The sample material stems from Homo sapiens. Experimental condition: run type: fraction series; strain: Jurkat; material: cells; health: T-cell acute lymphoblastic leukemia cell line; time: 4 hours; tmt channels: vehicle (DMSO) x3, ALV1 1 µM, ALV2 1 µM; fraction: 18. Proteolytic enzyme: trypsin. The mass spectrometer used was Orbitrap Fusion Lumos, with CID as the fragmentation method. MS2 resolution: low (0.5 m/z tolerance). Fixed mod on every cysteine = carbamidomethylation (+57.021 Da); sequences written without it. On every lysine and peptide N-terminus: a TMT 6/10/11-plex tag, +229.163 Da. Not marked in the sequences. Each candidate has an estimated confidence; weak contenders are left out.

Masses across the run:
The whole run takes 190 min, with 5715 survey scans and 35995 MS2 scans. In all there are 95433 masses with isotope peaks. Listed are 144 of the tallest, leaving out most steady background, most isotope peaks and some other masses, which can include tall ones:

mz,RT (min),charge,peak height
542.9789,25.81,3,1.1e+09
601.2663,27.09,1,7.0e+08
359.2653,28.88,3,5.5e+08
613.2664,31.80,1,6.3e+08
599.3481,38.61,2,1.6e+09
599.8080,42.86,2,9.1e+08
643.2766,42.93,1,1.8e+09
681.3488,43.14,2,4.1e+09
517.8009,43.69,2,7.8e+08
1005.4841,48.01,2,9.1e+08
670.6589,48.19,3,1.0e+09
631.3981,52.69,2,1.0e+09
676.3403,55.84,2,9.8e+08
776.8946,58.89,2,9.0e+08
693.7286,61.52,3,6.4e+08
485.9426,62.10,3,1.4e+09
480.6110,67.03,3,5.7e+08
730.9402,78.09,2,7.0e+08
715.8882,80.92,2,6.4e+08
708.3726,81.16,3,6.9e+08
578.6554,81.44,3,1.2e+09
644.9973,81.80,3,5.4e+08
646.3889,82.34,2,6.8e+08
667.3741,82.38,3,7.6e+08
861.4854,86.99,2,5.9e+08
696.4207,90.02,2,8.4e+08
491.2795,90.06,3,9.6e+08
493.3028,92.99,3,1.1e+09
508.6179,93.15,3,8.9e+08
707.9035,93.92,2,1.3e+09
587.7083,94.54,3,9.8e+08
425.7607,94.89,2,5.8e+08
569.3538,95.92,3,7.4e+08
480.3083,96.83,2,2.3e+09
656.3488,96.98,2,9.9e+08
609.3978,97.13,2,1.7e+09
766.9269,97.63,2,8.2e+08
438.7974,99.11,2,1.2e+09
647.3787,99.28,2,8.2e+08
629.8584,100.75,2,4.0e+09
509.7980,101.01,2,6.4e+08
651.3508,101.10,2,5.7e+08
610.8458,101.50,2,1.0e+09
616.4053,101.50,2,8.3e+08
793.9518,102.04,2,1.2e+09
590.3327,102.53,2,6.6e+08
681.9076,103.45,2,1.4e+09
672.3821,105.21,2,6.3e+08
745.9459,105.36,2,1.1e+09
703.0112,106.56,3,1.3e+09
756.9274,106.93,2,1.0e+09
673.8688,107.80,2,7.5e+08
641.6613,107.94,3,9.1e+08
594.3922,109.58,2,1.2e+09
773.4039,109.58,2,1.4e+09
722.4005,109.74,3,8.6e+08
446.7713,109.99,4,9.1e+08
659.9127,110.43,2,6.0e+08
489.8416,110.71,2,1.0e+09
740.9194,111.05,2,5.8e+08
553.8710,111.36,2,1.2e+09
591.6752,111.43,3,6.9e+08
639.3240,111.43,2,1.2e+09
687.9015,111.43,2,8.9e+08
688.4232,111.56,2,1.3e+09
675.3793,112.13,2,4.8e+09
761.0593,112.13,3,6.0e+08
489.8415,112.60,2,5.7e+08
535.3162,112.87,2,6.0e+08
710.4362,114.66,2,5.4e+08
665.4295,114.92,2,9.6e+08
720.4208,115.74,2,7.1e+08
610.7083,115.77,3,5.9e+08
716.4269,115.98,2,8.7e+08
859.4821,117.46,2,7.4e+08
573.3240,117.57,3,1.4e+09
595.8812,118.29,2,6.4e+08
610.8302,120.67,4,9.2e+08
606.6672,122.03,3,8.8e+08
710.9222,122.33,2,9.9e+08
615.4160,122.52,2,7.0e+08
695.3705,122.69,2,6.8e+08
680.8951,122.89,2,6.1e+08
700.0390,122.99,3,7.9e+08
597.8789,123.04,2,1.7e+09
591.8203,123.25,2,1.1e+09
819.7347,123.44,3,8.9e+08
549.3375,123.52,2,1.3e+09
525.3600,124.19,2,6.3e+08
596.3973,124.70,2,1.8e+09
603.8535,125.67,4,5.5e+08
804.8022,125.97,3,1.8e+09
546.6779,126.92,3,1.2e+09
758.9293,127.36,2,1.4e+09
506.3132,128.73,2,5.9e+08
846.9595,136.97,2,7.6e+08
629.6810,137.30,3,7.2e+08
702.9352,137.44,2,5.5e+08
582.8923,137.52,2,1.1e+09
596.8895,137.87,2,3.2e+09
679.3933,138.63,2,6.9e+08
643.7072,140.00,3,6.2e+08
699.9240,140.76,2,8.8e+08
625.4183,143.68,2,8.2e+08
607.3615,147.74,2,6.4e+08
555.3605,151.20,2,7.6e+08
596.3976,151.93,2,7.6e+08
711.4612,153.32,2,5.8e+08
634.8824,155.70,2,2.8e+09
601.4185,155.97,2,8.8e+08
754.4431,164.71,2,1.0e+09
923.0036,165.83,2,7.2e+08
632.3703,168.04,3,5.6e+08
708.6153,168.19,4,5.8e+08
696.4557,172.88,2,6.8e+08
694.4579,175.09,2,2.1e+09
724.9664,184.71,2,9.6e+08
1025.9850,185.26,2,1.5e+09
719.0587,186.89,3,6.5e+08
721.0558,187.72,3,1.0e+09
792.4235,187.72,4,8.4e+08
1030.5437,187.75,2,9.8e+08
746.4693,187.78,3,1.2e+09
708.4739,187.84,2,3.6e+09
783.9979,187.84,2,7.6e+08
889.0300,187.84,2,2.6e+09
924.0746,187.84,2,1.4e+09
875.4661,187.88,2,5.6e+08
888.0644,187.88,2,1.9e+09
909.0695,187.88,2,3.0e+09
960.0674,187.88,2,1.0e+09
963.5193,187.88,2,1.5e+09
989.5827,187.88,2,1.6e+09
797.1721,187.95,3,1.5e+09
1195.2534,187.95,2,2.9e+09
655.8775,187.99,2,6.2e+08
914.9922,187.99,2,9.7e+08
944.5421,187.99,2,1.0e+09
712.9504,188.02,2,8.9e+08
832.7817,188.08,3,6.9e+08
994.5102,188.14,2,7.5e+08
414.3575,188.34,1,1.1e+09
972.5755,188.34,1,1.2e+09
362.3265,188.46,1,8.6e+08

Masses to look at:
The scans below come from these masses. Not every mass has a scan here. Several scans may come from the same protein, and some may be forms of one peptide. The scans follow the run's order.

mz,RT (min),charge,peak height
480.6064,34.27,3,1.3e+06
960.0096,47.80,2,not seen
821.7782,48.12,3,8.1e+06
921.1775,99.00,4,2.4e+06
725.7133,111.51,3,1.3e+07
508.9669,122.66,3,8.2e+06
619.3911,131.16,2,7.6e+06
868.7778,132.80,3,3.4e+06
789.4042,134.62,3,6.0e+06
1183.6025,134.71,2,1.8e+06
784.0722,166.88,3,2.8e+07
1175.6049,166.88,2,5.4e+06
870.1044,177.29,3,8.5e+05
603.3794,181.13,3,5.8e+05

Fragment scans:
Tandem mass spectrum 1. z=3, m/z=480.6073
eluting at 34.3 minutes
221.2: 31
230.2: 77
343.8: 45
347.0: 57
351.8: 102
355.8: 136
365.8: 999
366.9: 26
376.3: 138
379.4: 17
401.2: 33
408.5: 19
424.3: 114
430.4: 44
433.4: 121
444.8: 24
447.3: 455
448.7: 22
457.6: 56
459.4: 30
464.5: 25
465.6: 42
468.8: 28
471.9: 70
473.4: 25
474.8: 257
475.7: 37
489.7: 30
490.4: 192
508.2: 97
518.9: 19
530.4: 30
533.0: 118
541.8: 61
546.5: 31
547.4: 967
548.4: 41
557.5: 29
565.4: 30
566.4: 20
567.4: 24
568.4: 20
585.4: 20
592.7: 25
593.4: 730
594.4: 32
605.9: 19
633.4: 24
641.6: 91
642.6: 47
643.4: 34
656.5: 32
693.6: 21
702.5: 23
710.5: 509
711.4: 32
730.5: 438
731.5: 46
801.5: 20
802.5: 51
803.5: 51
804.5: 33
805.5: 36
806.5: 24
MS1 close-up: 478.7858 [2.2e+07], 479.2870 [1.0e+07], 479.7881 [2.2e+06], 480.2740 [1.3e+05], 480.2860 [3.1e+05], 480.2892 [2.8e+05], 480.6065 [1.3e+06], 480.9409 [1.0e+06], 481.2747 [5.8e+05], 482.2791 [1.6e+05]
ID: SIYHYGNK
Certainty: 99%
Other contenders: -
From: Lariat debranching enzyme (DBR1, Q9UK59)
Labelled peaks: {"376.3": "y1", "490.4": "y2", "547.4": "y3", "710.5": "y4", "355.8": "y4++", "424.3": "y5++", "430.4": "b2", "593.4": "b3", "730.5": "b4", "365.8": "b4++", "447.3": "b5++", "533.0": "b7++", "530.4": "y3-NH3", "565.4": "a3", "474.8": "precursor-H2O+++", "548.4": "y3 isotope", "594.4": "b3 isotope", "711.4": "y4 isotope", "731.5": "b4 isotope"}

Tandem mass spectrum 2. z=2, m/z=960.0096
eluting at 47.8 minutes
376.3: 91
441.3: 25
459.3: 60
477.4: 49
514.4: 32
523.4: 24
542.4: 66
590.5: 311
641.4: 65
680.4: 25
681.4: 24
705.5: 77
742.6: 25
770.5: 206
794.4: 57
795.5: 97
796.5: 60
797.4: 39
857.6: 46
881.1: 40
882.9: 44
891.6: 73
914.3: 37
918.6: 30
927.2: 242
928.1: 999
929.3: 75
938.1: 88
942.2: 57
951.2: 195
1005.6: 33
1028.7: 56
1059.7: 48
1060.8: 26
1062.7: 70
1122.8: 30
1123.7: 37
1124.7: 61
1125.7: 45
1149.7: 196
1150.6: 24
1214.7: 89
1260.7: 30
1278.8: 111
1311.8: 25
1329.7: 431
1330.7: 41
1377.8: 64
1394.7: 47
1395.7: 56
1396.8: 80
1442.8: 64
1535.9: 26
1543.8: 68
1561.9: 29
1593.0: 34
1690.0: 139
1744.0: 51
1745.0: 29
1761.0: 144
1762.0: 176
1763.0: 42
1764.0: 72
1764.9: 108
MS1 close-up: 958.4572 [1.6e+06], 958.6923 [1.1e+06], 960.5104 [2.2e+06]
ID: PGGTVESGNGEDLTK
Certainty: 99%
Other contenders: -
From: Lariat debranching enzyme (DBR1, Q9UK59)
Labelled peaks: {"376.3": "y1", "477.4": "y2", "590.5": "y3", "705.5": "y4", "891.6": "y6", "1005.6": "y7", "1062.7": "y8", "1149.7": "y9", "1278.8": "y10", "1377.8": "y11", "1535.9": "y13", "1593.0": "y14", "441.3": "b3", "542.4": "b4", "641.4": "b5", "770.5": "b6", "857.6": "b7", "1028.7": "b9", "1214.7": "b11", "1329.7": "b12", "1442.8": "b13", "1543.8": "b14", "1260.7": "y10-H2O", "1311.8": "b12-H2O", "514.4": "a4", "742.6": "a6", "951.2": "precursor-H2O++", "1150.6": "y9 isotope", "1330.7": "b12 isotope"}

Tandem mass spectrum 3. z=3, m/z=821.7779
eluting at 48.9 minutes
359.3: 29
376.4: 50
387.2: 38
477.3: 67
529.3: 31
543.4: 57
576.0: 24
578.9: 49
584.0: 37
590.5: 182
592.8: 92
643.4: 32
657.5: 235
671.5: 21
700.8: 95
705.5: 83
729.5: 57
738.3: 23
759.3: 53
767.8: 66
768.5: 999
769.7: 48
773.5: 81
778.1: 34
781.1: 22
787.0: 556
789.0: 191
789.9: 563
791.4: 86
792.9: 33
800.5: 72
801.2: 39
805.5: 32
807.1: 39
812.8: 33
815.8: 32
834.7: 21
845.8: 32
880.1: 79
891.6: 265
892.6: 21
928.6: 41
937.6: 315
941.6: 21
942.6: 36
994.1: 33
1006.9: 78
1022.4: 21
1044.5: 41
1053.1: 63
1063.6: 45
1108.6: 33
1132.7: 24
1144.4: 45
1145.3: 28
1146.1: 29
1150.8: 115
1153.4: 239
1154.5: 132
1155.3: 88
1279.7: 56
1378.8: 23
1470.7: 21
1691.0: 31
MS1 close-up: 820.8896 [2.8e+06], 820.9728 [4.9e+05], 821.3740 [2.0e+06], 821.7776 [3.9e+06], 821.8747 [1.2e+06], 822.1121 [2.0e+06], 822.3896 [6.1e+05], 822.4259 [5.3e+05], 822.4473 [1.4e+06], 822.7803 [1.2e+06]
Against scan 2, the neutral mass is about 544.31 Da heavier. Shared peaks include scan 2's y1, y2, y3, y4 and y6.
ID: EGKPGGTVESGN(+0.98)GEDLTK
Certainty: 99%
Other contenders: -
From: Lariat debranching enzyme (DBR1, Q9UK59)
Labelled peaks: {"376.4": "y1", "477.3": "y2", "590.5": "y3", "705.5": "y4", "834.7": "y5", "891.6": "y6", "1063.6": "y8", "1150.8": "y9", "576.0": "y9++", "1279.7": "y10", "1378.8": "y11", "768.5": "y13++", "1691.0": "y15", "1053.1": "y17++", "359.3": "b1", "773.5": "b3", "543.4": "b7++", "592.8": "b8++", "657.5": "b9++", "700.8": "b10++", "729.5": "b11++", "787.0": "b12++", "880.1": "b14++", "937.6": "b15++", "994.1": "b16++", "1132.7": "y9-H2O", "892.6": "y6 isotope"}

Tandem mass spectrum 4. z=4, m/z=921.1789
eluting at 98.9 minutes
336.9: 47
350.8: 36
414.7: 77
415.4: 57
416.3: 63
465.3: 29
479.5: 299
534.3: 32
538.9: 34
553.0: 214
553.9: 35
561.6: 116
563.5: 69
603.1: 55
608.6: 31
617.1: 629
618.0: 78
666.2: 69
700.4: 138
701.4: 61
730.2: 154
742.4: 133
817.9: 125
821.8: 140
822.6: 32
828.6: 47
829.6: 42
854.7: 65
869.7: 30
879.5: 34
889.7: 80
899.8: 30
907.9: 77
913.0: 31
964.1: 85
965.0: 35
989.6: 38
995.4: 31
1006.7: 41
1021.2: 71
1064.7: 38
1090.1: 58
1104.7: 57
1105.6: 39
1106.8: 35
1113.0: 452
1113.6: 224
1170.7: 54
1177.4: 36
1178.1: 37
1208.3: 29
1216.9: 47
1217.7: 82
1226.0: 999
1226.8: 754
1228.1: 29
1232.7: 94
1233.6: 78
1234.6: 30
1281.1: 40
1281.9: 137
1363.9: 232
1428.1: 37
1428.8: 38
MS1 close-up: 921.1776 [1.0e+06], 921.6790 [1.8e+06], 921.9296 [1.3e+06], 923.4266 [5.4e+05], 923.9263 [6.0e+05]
ID: GEFHQEFQPEPSLLGDSTNSGEERDQFTDR
Certainty: 90%
Other contenders: -
From: Leucine-rich repeat and calponin homology domain-containing protein 1 (LRCH1, Q9Y2L9)
Labelled peaks: {"1113.0": "y20++", "742.4": "y20+++", "1226.0": "y22++", "416.3": "b2", "563.5": "b3", "700.4": "b4", "350.8": "b4++", "828.6": "b5", "479.5": "b6++", "1104.7": "b7", "553.0": "b7++", "1232.7": "b8", "617.1": "b8++", "730.2": "b10++", "821.8": "y14++ or b12++", "701.4": "b4 isotope", "1105.6": "b7 isotope", "1233.6": "b8 isotope"}

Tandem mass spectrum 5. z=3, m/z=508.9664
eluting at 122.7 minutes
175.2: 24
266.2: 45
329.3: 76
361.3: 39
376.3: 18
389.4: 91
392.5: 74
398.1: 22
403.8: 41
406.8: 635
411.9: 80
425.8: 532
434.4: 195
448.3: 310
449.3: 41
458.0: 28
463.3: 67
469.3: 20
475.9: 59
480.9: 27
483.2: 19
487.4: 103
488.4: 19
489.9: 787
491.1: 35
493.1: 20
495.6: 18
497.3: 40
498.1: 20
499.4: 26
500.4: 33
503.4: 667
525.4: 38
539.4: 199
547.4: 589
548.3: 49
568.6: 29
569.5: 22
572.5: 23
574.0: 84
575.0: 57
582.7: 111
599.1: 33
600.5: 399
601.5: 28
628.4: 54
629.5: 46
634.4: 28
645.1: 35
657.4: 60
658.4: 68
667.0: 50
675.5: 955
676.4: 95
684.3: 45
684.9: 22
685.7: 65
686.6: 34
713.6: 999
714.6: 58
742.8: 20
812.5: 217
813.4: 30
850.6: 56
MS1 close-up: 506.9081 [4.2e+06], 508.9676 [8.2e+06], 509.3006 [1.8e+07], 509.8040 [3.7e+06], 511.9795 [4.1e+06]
ID: VASLLHQVSWR
Certainty: 99%
Other contenders: -
From: TNFAIP3-interacting protein 2 (TNIP2, Q8NFZ5)
Labelled peaks: {"175.2": "y1", "361.3": "y2", "448.3": "y3", "547.4": "y4", "675.5": "y5", "812.5": "y6", "406.8": "y6++", "463.3": "y7++", "599.1": "y10++", "487.4": "b3", "600.5": "b4", "713.6": "b5", "850.6": "b6", "425.8": "b6++", "489.9": "b7++", "539.4": "b8++", "582.7": "b9++", "574.0": "b9-H2O++", "503.4": "precursor-H2O+++", "449.3": "y3 isotope", "488.4": "b3 isotope", "548.3": "y4 isotope", "601.5": "b4 isotope", "676.4": "y5 isotope", "714.6": "b5 isotope", "813.4": "y6 isotope"}

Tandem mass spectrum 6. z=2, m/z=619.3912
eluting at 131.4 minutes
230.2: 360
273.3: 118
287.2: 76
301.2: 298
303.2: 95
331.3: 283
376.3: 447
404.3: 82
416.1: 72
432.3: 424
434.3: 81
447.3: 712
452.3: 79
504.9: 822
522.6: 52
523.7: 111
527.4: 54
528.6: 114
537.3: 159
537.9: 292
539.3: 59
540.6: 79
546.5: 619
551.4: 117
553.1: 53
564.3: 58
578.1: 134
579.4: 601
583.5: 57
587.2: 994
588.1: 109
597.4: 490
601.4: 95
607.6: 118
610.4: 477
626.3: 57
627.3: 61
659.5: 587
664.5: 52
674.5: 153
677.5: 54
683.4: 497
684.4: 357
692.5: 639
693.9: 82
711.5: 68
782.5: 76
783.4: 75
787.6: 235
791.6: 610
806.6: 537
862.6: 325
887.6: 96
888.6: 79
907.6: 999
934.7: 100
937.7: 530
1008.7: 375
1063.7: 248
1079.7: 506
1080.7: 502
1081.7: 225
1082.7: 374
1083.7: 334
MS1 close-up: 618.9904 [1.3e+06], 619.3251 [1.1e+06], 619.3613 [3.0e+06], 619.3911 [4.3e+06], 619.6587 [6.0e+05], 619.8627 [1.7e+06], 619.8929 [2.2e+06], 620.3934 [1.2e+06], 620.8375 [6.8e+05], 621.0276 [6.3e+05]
ID: AMFLVAK
Certainty: 99%
Other contenders: -
From: Anaphase-promoting complex subunit 5 (ANAPC5, Q9UJX4)
Labelled peaks: {"376.3": "y1", "447.3": "y2", "546.5": "y3", "659.5": "y4", "806.6": "y5", "937.7": "y6", "301.2": "b1", "432.3": "b2", "579.4": "b3", "692.5": "b4", "791.6": "b5", "862.6": "b6", "674.5": "b4-H2O", "273.3": "a1", "404.3": "a2", "551.4": "a3", "664.5": "a4", "610.4": "precursor-H2O++"}

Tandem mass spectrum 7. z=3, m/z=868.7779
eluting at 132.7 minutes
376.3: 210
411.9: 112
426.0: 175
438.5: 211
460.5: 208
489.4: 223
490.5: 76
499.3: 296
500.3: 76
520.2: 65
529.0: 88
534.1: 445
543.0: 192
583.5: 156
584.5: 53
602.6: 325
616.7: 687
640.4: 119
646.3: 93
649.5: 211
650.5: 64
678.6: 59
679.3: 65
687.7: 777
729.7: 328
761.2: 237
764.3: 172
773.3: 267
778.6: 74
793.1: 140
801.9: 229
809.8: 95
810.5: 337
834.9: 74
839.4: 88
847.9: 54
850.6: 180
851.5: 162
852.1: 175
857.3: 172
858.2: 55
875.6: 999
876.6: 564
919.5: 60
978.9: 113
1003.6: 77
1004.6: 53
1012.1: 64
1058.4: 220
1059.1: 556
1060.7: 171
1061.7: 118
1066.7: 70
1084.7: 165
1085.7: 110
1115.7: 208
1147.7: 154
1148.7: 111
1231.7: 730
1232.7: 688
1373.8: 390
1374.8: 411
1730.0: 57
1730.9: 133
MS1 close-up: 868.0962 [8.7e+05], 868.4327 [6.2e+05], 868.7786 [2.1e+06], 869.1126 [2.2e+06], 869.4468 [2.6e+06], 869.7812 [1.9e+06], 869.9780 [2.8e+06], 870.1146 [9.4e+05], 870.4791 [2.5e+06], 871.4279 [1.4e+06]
ID: SEHGPISFFPESGQPECLK
Certainty: 99%
Other contenders: -
From: Zinc finger protein 512 (ZNF512, Q96ME7)
Labelled peaks: {"376.3": "y1", "489.4": "y2", "649.5": "y3", "778.6": "y4", "875.6": "y5", "438.5": "y5++", "1003.6": "y6", "1060.7": "y7", "1147.7": "y8", "1373.8": "y10", "687.7": "y10++", "761.2": "y11++", "834.9": "y12++", "583.5": "b3", "640.4": "b4", "850.6": "b6", "426.0": "b6++", "1084.7": "b8", "543.0": "b8++", "1231.7": "b9", "616.7": "b9++", "729.7": "b11++", "773.3": "b12++", "801.9": "b13++", "1730.0": "b14", "978.9": "b16++", "678.6": "y10-H2O++", "919.5": "b7-H2O", "1066.7": "b8-H2O", "490.5": "y2 isotope", "584.5": "b3 isotope", "650.5": "y3 isotope", "876.6": "y5 isotope", "1004.6": "y6 isotope", "1061.7": "y7 isotope", "1085.7": "b8 isotope", "1148.7": "y8 isotope", "1232.7": "b9 isotope", "1374.8": "y10 isotope"}

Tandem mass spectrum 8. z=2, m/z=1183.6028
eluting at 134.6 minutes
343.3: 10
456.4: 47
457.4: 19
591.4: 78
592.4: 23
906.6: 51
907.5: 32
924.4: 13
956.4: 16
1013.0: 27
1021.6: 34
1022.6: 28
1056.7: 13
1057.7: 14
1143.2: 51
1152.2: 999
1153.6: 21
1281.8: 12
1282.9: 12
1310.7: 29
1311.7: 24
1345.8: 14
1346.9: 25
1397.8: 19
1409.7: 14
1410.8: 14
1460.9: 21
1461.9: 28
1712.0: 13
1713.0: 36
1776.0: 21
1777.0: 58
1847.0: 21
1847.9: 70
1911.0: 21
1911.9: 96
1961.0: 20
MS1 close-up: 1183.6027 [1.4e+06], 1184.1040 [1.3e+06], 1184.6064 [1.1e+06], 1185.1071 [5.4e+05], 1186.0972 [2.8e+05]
ID: ILPGSM(+15.99)IVSSDDTVDSTIDR
Certainty: 90%
Other contenders: -
From: Lariat debranching enzyme (DBR1, Q9UK59)
Labelled peaks: {"591.4": "y5", "906.6": "y8", "1021.6": "y9", "1310.7": "y12", "1409.7": "y13", "1911.0": "y18", "343.3": "b1", "456.4": "b2", "1056.7": "b8", "1345.8": "b11", "1460.9": "b12", "1776.0": "b15", "457.4": "b2 isotope", "1022.6": "y9 isotope", "1311.7": "y12 isotope", "1410.8": "y13 isotope"}

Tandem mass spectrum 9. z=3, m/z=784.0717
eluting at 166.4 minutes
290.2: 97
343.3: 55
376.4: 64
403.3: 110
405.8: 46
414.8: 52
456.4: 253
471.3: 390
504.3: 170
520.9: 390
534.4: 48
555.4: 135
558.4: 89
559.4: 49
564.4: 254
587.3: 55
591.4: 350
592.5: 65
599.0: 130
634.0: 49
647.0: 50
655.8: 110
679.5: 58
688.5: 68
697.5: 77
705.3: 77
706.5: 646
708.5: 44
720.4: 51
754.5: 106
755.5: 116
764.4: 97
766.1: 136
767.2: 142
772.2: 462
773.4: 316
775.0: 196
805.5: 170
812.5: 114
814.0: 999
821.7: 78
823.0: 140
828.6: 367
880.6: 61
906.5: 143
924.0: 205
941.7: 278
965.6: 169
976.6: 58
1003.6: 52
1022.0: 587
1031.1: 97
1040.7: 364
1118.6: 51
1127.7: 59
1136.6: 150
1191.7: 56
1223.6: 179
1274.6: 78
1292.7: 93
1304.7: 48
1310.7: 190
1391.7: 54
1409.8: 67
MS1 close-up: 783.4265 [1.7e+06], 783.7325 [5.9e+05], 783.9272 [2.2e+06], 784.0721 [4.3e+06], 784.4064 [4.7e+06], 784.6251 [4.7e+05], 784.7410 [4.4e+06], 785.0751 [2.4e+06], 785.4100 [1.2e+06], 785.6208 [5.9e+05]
Relative to scan 8, this peptide measures about 16.00 Da lighter. Recurring here: scan 8's b1, b2, y5, y8, y12 and y13. Shifted by that mass: that scan's b8 to 1040.7.
ID: ILPGSMIVSSDDTVDSTIDR
Certainty: 99%
Other contenders: -
From: Lariat debranching enzyme (DBR1, Q9UK59)
Labelled peaks: {"290.2": "y2", "403.3": "y3", "504.3": "y4", "591.4": "y5", "706.5": "y6", "805.5": "y7", "906.5": "y8", "1136.6": "y10", "1223.6": "y11", "1310.7": "y12", "655.8": "y12++", "1409.8": "y13", "705.3": "y13++", "343.3": "b1", "456.4": "b2", "697.5": "b5", "828.6": "b6", "941.7": "b7", "1040.7": "b8", "520.9": "b8++", "1127.7": "b9", "564.4": "b9++", "823.0": "b14++", "880.6": "b15++", "924.0": "b16++", "1031.1": "b18++", "688.5": "y6-H2O", "1003.6": "y9-H2O", "1118.6": "y10-H2O", "1292.7": "y12-H2O", "647.0": "y12-H2O++", "1391.7": "y13-H2O", "679.5": "b5-H2O", "599.0": "b10-H2O++", "764.4": "b13-H2O++", "814.0": "b14-H2O++", "965.6": "b17-H2O++", "1022.0": "b18-H2O++"}

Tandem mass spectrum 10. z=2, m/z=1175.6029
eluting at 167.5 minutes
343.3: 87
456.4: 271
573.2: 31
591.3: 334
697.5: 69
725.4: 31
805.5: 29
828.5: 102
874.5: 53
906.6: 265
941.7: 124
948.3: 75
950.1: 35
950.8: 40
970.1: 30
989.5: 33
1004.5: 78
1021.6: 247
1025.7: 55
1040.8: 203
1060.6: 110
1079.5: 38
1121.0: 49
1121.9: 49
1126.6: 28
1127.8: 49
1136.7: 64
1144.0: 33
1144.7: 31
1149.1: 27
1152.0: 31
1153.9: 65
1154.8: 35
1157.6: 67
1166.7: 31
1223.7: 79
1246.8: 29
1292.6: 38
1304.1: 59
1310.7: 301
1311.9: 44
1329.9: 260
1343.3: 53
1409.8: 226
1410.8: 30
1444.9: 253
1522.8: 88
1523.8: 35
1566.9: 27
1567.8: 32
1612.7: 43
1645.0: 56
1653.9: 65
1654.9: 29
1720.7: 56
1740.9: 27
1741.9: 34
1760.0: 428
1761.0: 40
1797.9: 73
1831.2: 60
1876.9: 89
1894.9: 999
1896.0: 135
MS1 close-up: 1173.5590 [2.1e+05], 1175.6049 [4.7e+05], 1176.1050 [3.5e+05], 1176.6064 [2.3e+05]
Same neutral mass as scan 9, at another charge. The peaks in common include scan 9's b9, y5, y7, y8, y10, y11, y12 and y13.
ID: ILPGSMIVSSDDTVDSTIDR
Certainty: 99%
Other contenders: -
From: Lariat debranching enzyme (DBR1, Q9UK59)
Labelled peaks: {"591.3": "y5", "805.5": "y7", "906.6": "y8", "1021.6": "y9", "1136.7": "y10", "1223.7": "y11", "1310.7": "y12", "1409.8": "y13", "1522.8": "y14", "1653.9": "y15", "1740.9": "y16", "1797.9": "y17", "1894.9": "y18", "343.3": "b1", "456.4": "b2", "697.5": "b5", "828.5": "b6", "941.7": "b7", "1040.8": "b8", "1127.8": "b9", "1329.9": "b11", "1444.9": "b12", "1645.0": "b14", "1760.0": "b15", "1292.6": "y12-H2O", "1876.9": "y18-H2O", "1741.9": "b15-H2O", "1166.7": "precursor-H2O++", "1410.8": "y13 isotope", "1523.8": "y14 isotope", "1654.9": "y15 isotope", "1761.0": "b15 isotope", "1896.0": "y18 isotope"}

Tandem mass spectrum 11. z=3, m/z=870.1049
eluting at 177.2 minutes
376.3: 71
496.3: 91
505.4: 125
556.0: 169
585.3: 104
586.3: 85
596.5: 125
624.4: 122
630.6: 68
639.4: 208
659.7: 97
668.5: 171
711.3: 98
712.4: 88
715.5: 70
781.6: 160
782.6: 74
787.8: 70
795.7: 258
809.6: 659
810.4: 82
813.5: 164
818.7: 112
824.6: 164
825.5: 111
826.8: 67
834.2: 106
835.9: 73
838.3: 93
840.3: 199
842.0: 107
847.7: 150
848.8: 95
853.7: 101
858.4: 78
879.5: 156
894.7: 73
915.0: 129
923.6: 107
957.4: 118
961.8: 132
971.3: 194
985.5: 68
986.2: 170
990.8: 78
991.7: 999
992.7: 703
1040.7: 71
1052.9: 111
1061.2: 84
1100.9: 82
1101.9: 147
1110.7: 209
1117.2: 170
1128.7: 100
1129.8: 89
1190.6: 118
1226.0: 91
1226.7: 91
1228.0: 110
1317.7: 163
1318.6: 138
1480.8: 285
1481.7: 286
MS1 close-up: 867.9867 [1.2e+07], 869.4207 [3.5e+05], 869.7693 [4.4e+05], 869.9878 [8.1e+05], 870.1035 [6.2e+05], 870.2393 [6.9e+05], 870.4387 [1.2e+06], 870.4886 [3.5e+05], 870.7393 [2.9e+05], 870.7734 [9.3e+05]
ID: FFDSACTMGAYHPLLYEK
Certainty: 99%
Other contenders: -
From: Beta-galactoside alpha-2,6-sialyltransferase 1 (ST6GAL1, P15907)
Labelled peaks: {"376.3": "y1", "505.4": "y2", "668.5": "y3", "781.6": "y4", "894.7": "y5", "991.7": "y6", "1128.7": "y7", "826.8": "y12++", "985.5": "y15++", "639.4": "b3", "957.4": "b6", "1317.7": "b10", "659.7": "b10++", "1480.8": "b11", "809.6": "b12++", "971.3": "b15++", "1052.9": "b16++", "1117.2": "b17++", "496.3": "a2 or y6++", "782.6": "y4 isotope", "992.7": "y6 isotope", "1129.8": "y7 isotope", "1318.6": "b10 isotope", "1481.7": "b11 isotope"}

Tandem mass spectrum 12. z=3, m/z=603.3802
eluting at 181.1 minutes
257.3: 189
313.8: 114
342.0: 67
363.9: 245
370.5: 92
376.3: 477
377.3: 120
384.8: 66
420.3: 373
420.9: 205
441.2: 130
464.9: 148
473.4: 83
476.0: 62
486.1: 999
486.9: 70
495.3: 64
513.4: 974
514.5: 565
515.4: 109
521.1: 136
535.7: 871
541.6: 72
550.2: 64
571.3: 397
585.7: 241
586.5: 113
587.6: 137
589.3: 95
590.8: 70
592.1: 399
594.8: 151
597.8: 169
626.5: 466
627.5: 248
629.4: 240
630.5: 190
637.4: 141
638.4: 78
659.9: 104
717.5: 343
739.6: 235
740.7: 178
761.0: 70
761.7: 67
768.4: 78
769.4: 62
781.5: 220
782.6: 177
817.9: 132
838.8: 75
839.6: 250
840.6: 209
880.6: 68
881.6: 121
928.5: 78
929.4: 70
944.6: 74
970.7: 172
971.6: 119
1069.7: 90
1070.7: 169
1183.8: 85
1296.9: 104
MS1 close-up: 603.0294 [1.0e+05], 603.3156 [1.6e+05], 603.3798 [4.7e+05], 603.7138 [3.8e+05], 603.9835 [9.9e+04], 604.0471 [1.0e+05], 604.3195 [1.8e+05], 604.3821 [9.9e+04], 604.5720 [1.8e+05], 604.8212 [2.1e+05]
ID: AASGLPLMVIIHK
Certainty: 99%
Other contenders: -
From: Thioredoxin domain-containing protein 12 (TXNDC12, O95881)
Labelled peaks: {"376.3": "y1", "513.4": "y2", "257.3": "y2++", "626.5": "y3", "313.8": "y3++", "739.6": "y4", "370.5": "y4++", "838.8": "y5", "590.8": "y8++", "629.4": "b5", "363.9": "b6++", "839.6": "b7", "420.3": "b7++", "970.7": "b8", "486.1": "b8++", "1069.7": "b9", "535.7": "b9++", "592.1": "b10++", "597.8": "precursor-H2O+++", "377.3": "y1 isotope", "627.5": "y3 isotope", "971.6": "b8 isotope"}

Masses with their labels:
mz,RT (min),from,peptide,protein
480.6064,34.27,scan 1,SIYHYGNK,DBR1
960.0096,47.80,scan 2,PGGTVESGNGEDLTK,DBR1
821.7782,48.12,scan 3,EGKPGGTVESGN(+0.98)GEDLTK,DBR1
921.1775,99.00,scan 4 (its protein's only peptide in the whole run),GEFHQEFQPEPSLLGDSTNSGEERDQFTDR,LRCH1 (rests on one peptide)
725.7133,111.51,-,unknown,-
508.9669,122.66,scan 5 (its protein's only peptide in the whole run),VASLLHQVSWR,TNIP2 (rests on one peptide)
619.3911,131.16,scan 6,AMFLVAK,ANAPC5
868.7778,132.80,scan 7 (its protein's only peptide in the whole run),SEHGPISFFPESGQPECLK,ZNF512 (rests on one peptide)
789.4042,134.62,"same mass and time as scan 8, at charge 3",ILPGSM(+15.99)IVSSDDTVDSTIDR,DBR1
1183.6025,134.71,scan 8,ILPGSM(+15.99)IVSSDDTVDSTIDR,DBR1
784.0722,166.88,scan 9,ILPGSMIVSSDDTVDSTIDR,DBR1
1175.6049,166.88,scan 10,ILPGSMIVSSDDTVDSTIDR,DBR1
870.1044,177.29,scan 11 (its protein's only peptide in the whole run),FFDSACTMGAYHPLLYEK,ST6GAL1 (rests on one peptide)
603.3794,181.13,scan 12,AASGLPLMVIIHK,TXNDC12

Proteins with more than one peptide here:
- Scans 1, 2, 3, 8, 9 and 10: 4 peptides of Lariat debranching enzyme (DBR1, Q9UK59). These scans cover residues 179-186 and 470-507 of its 544 residues.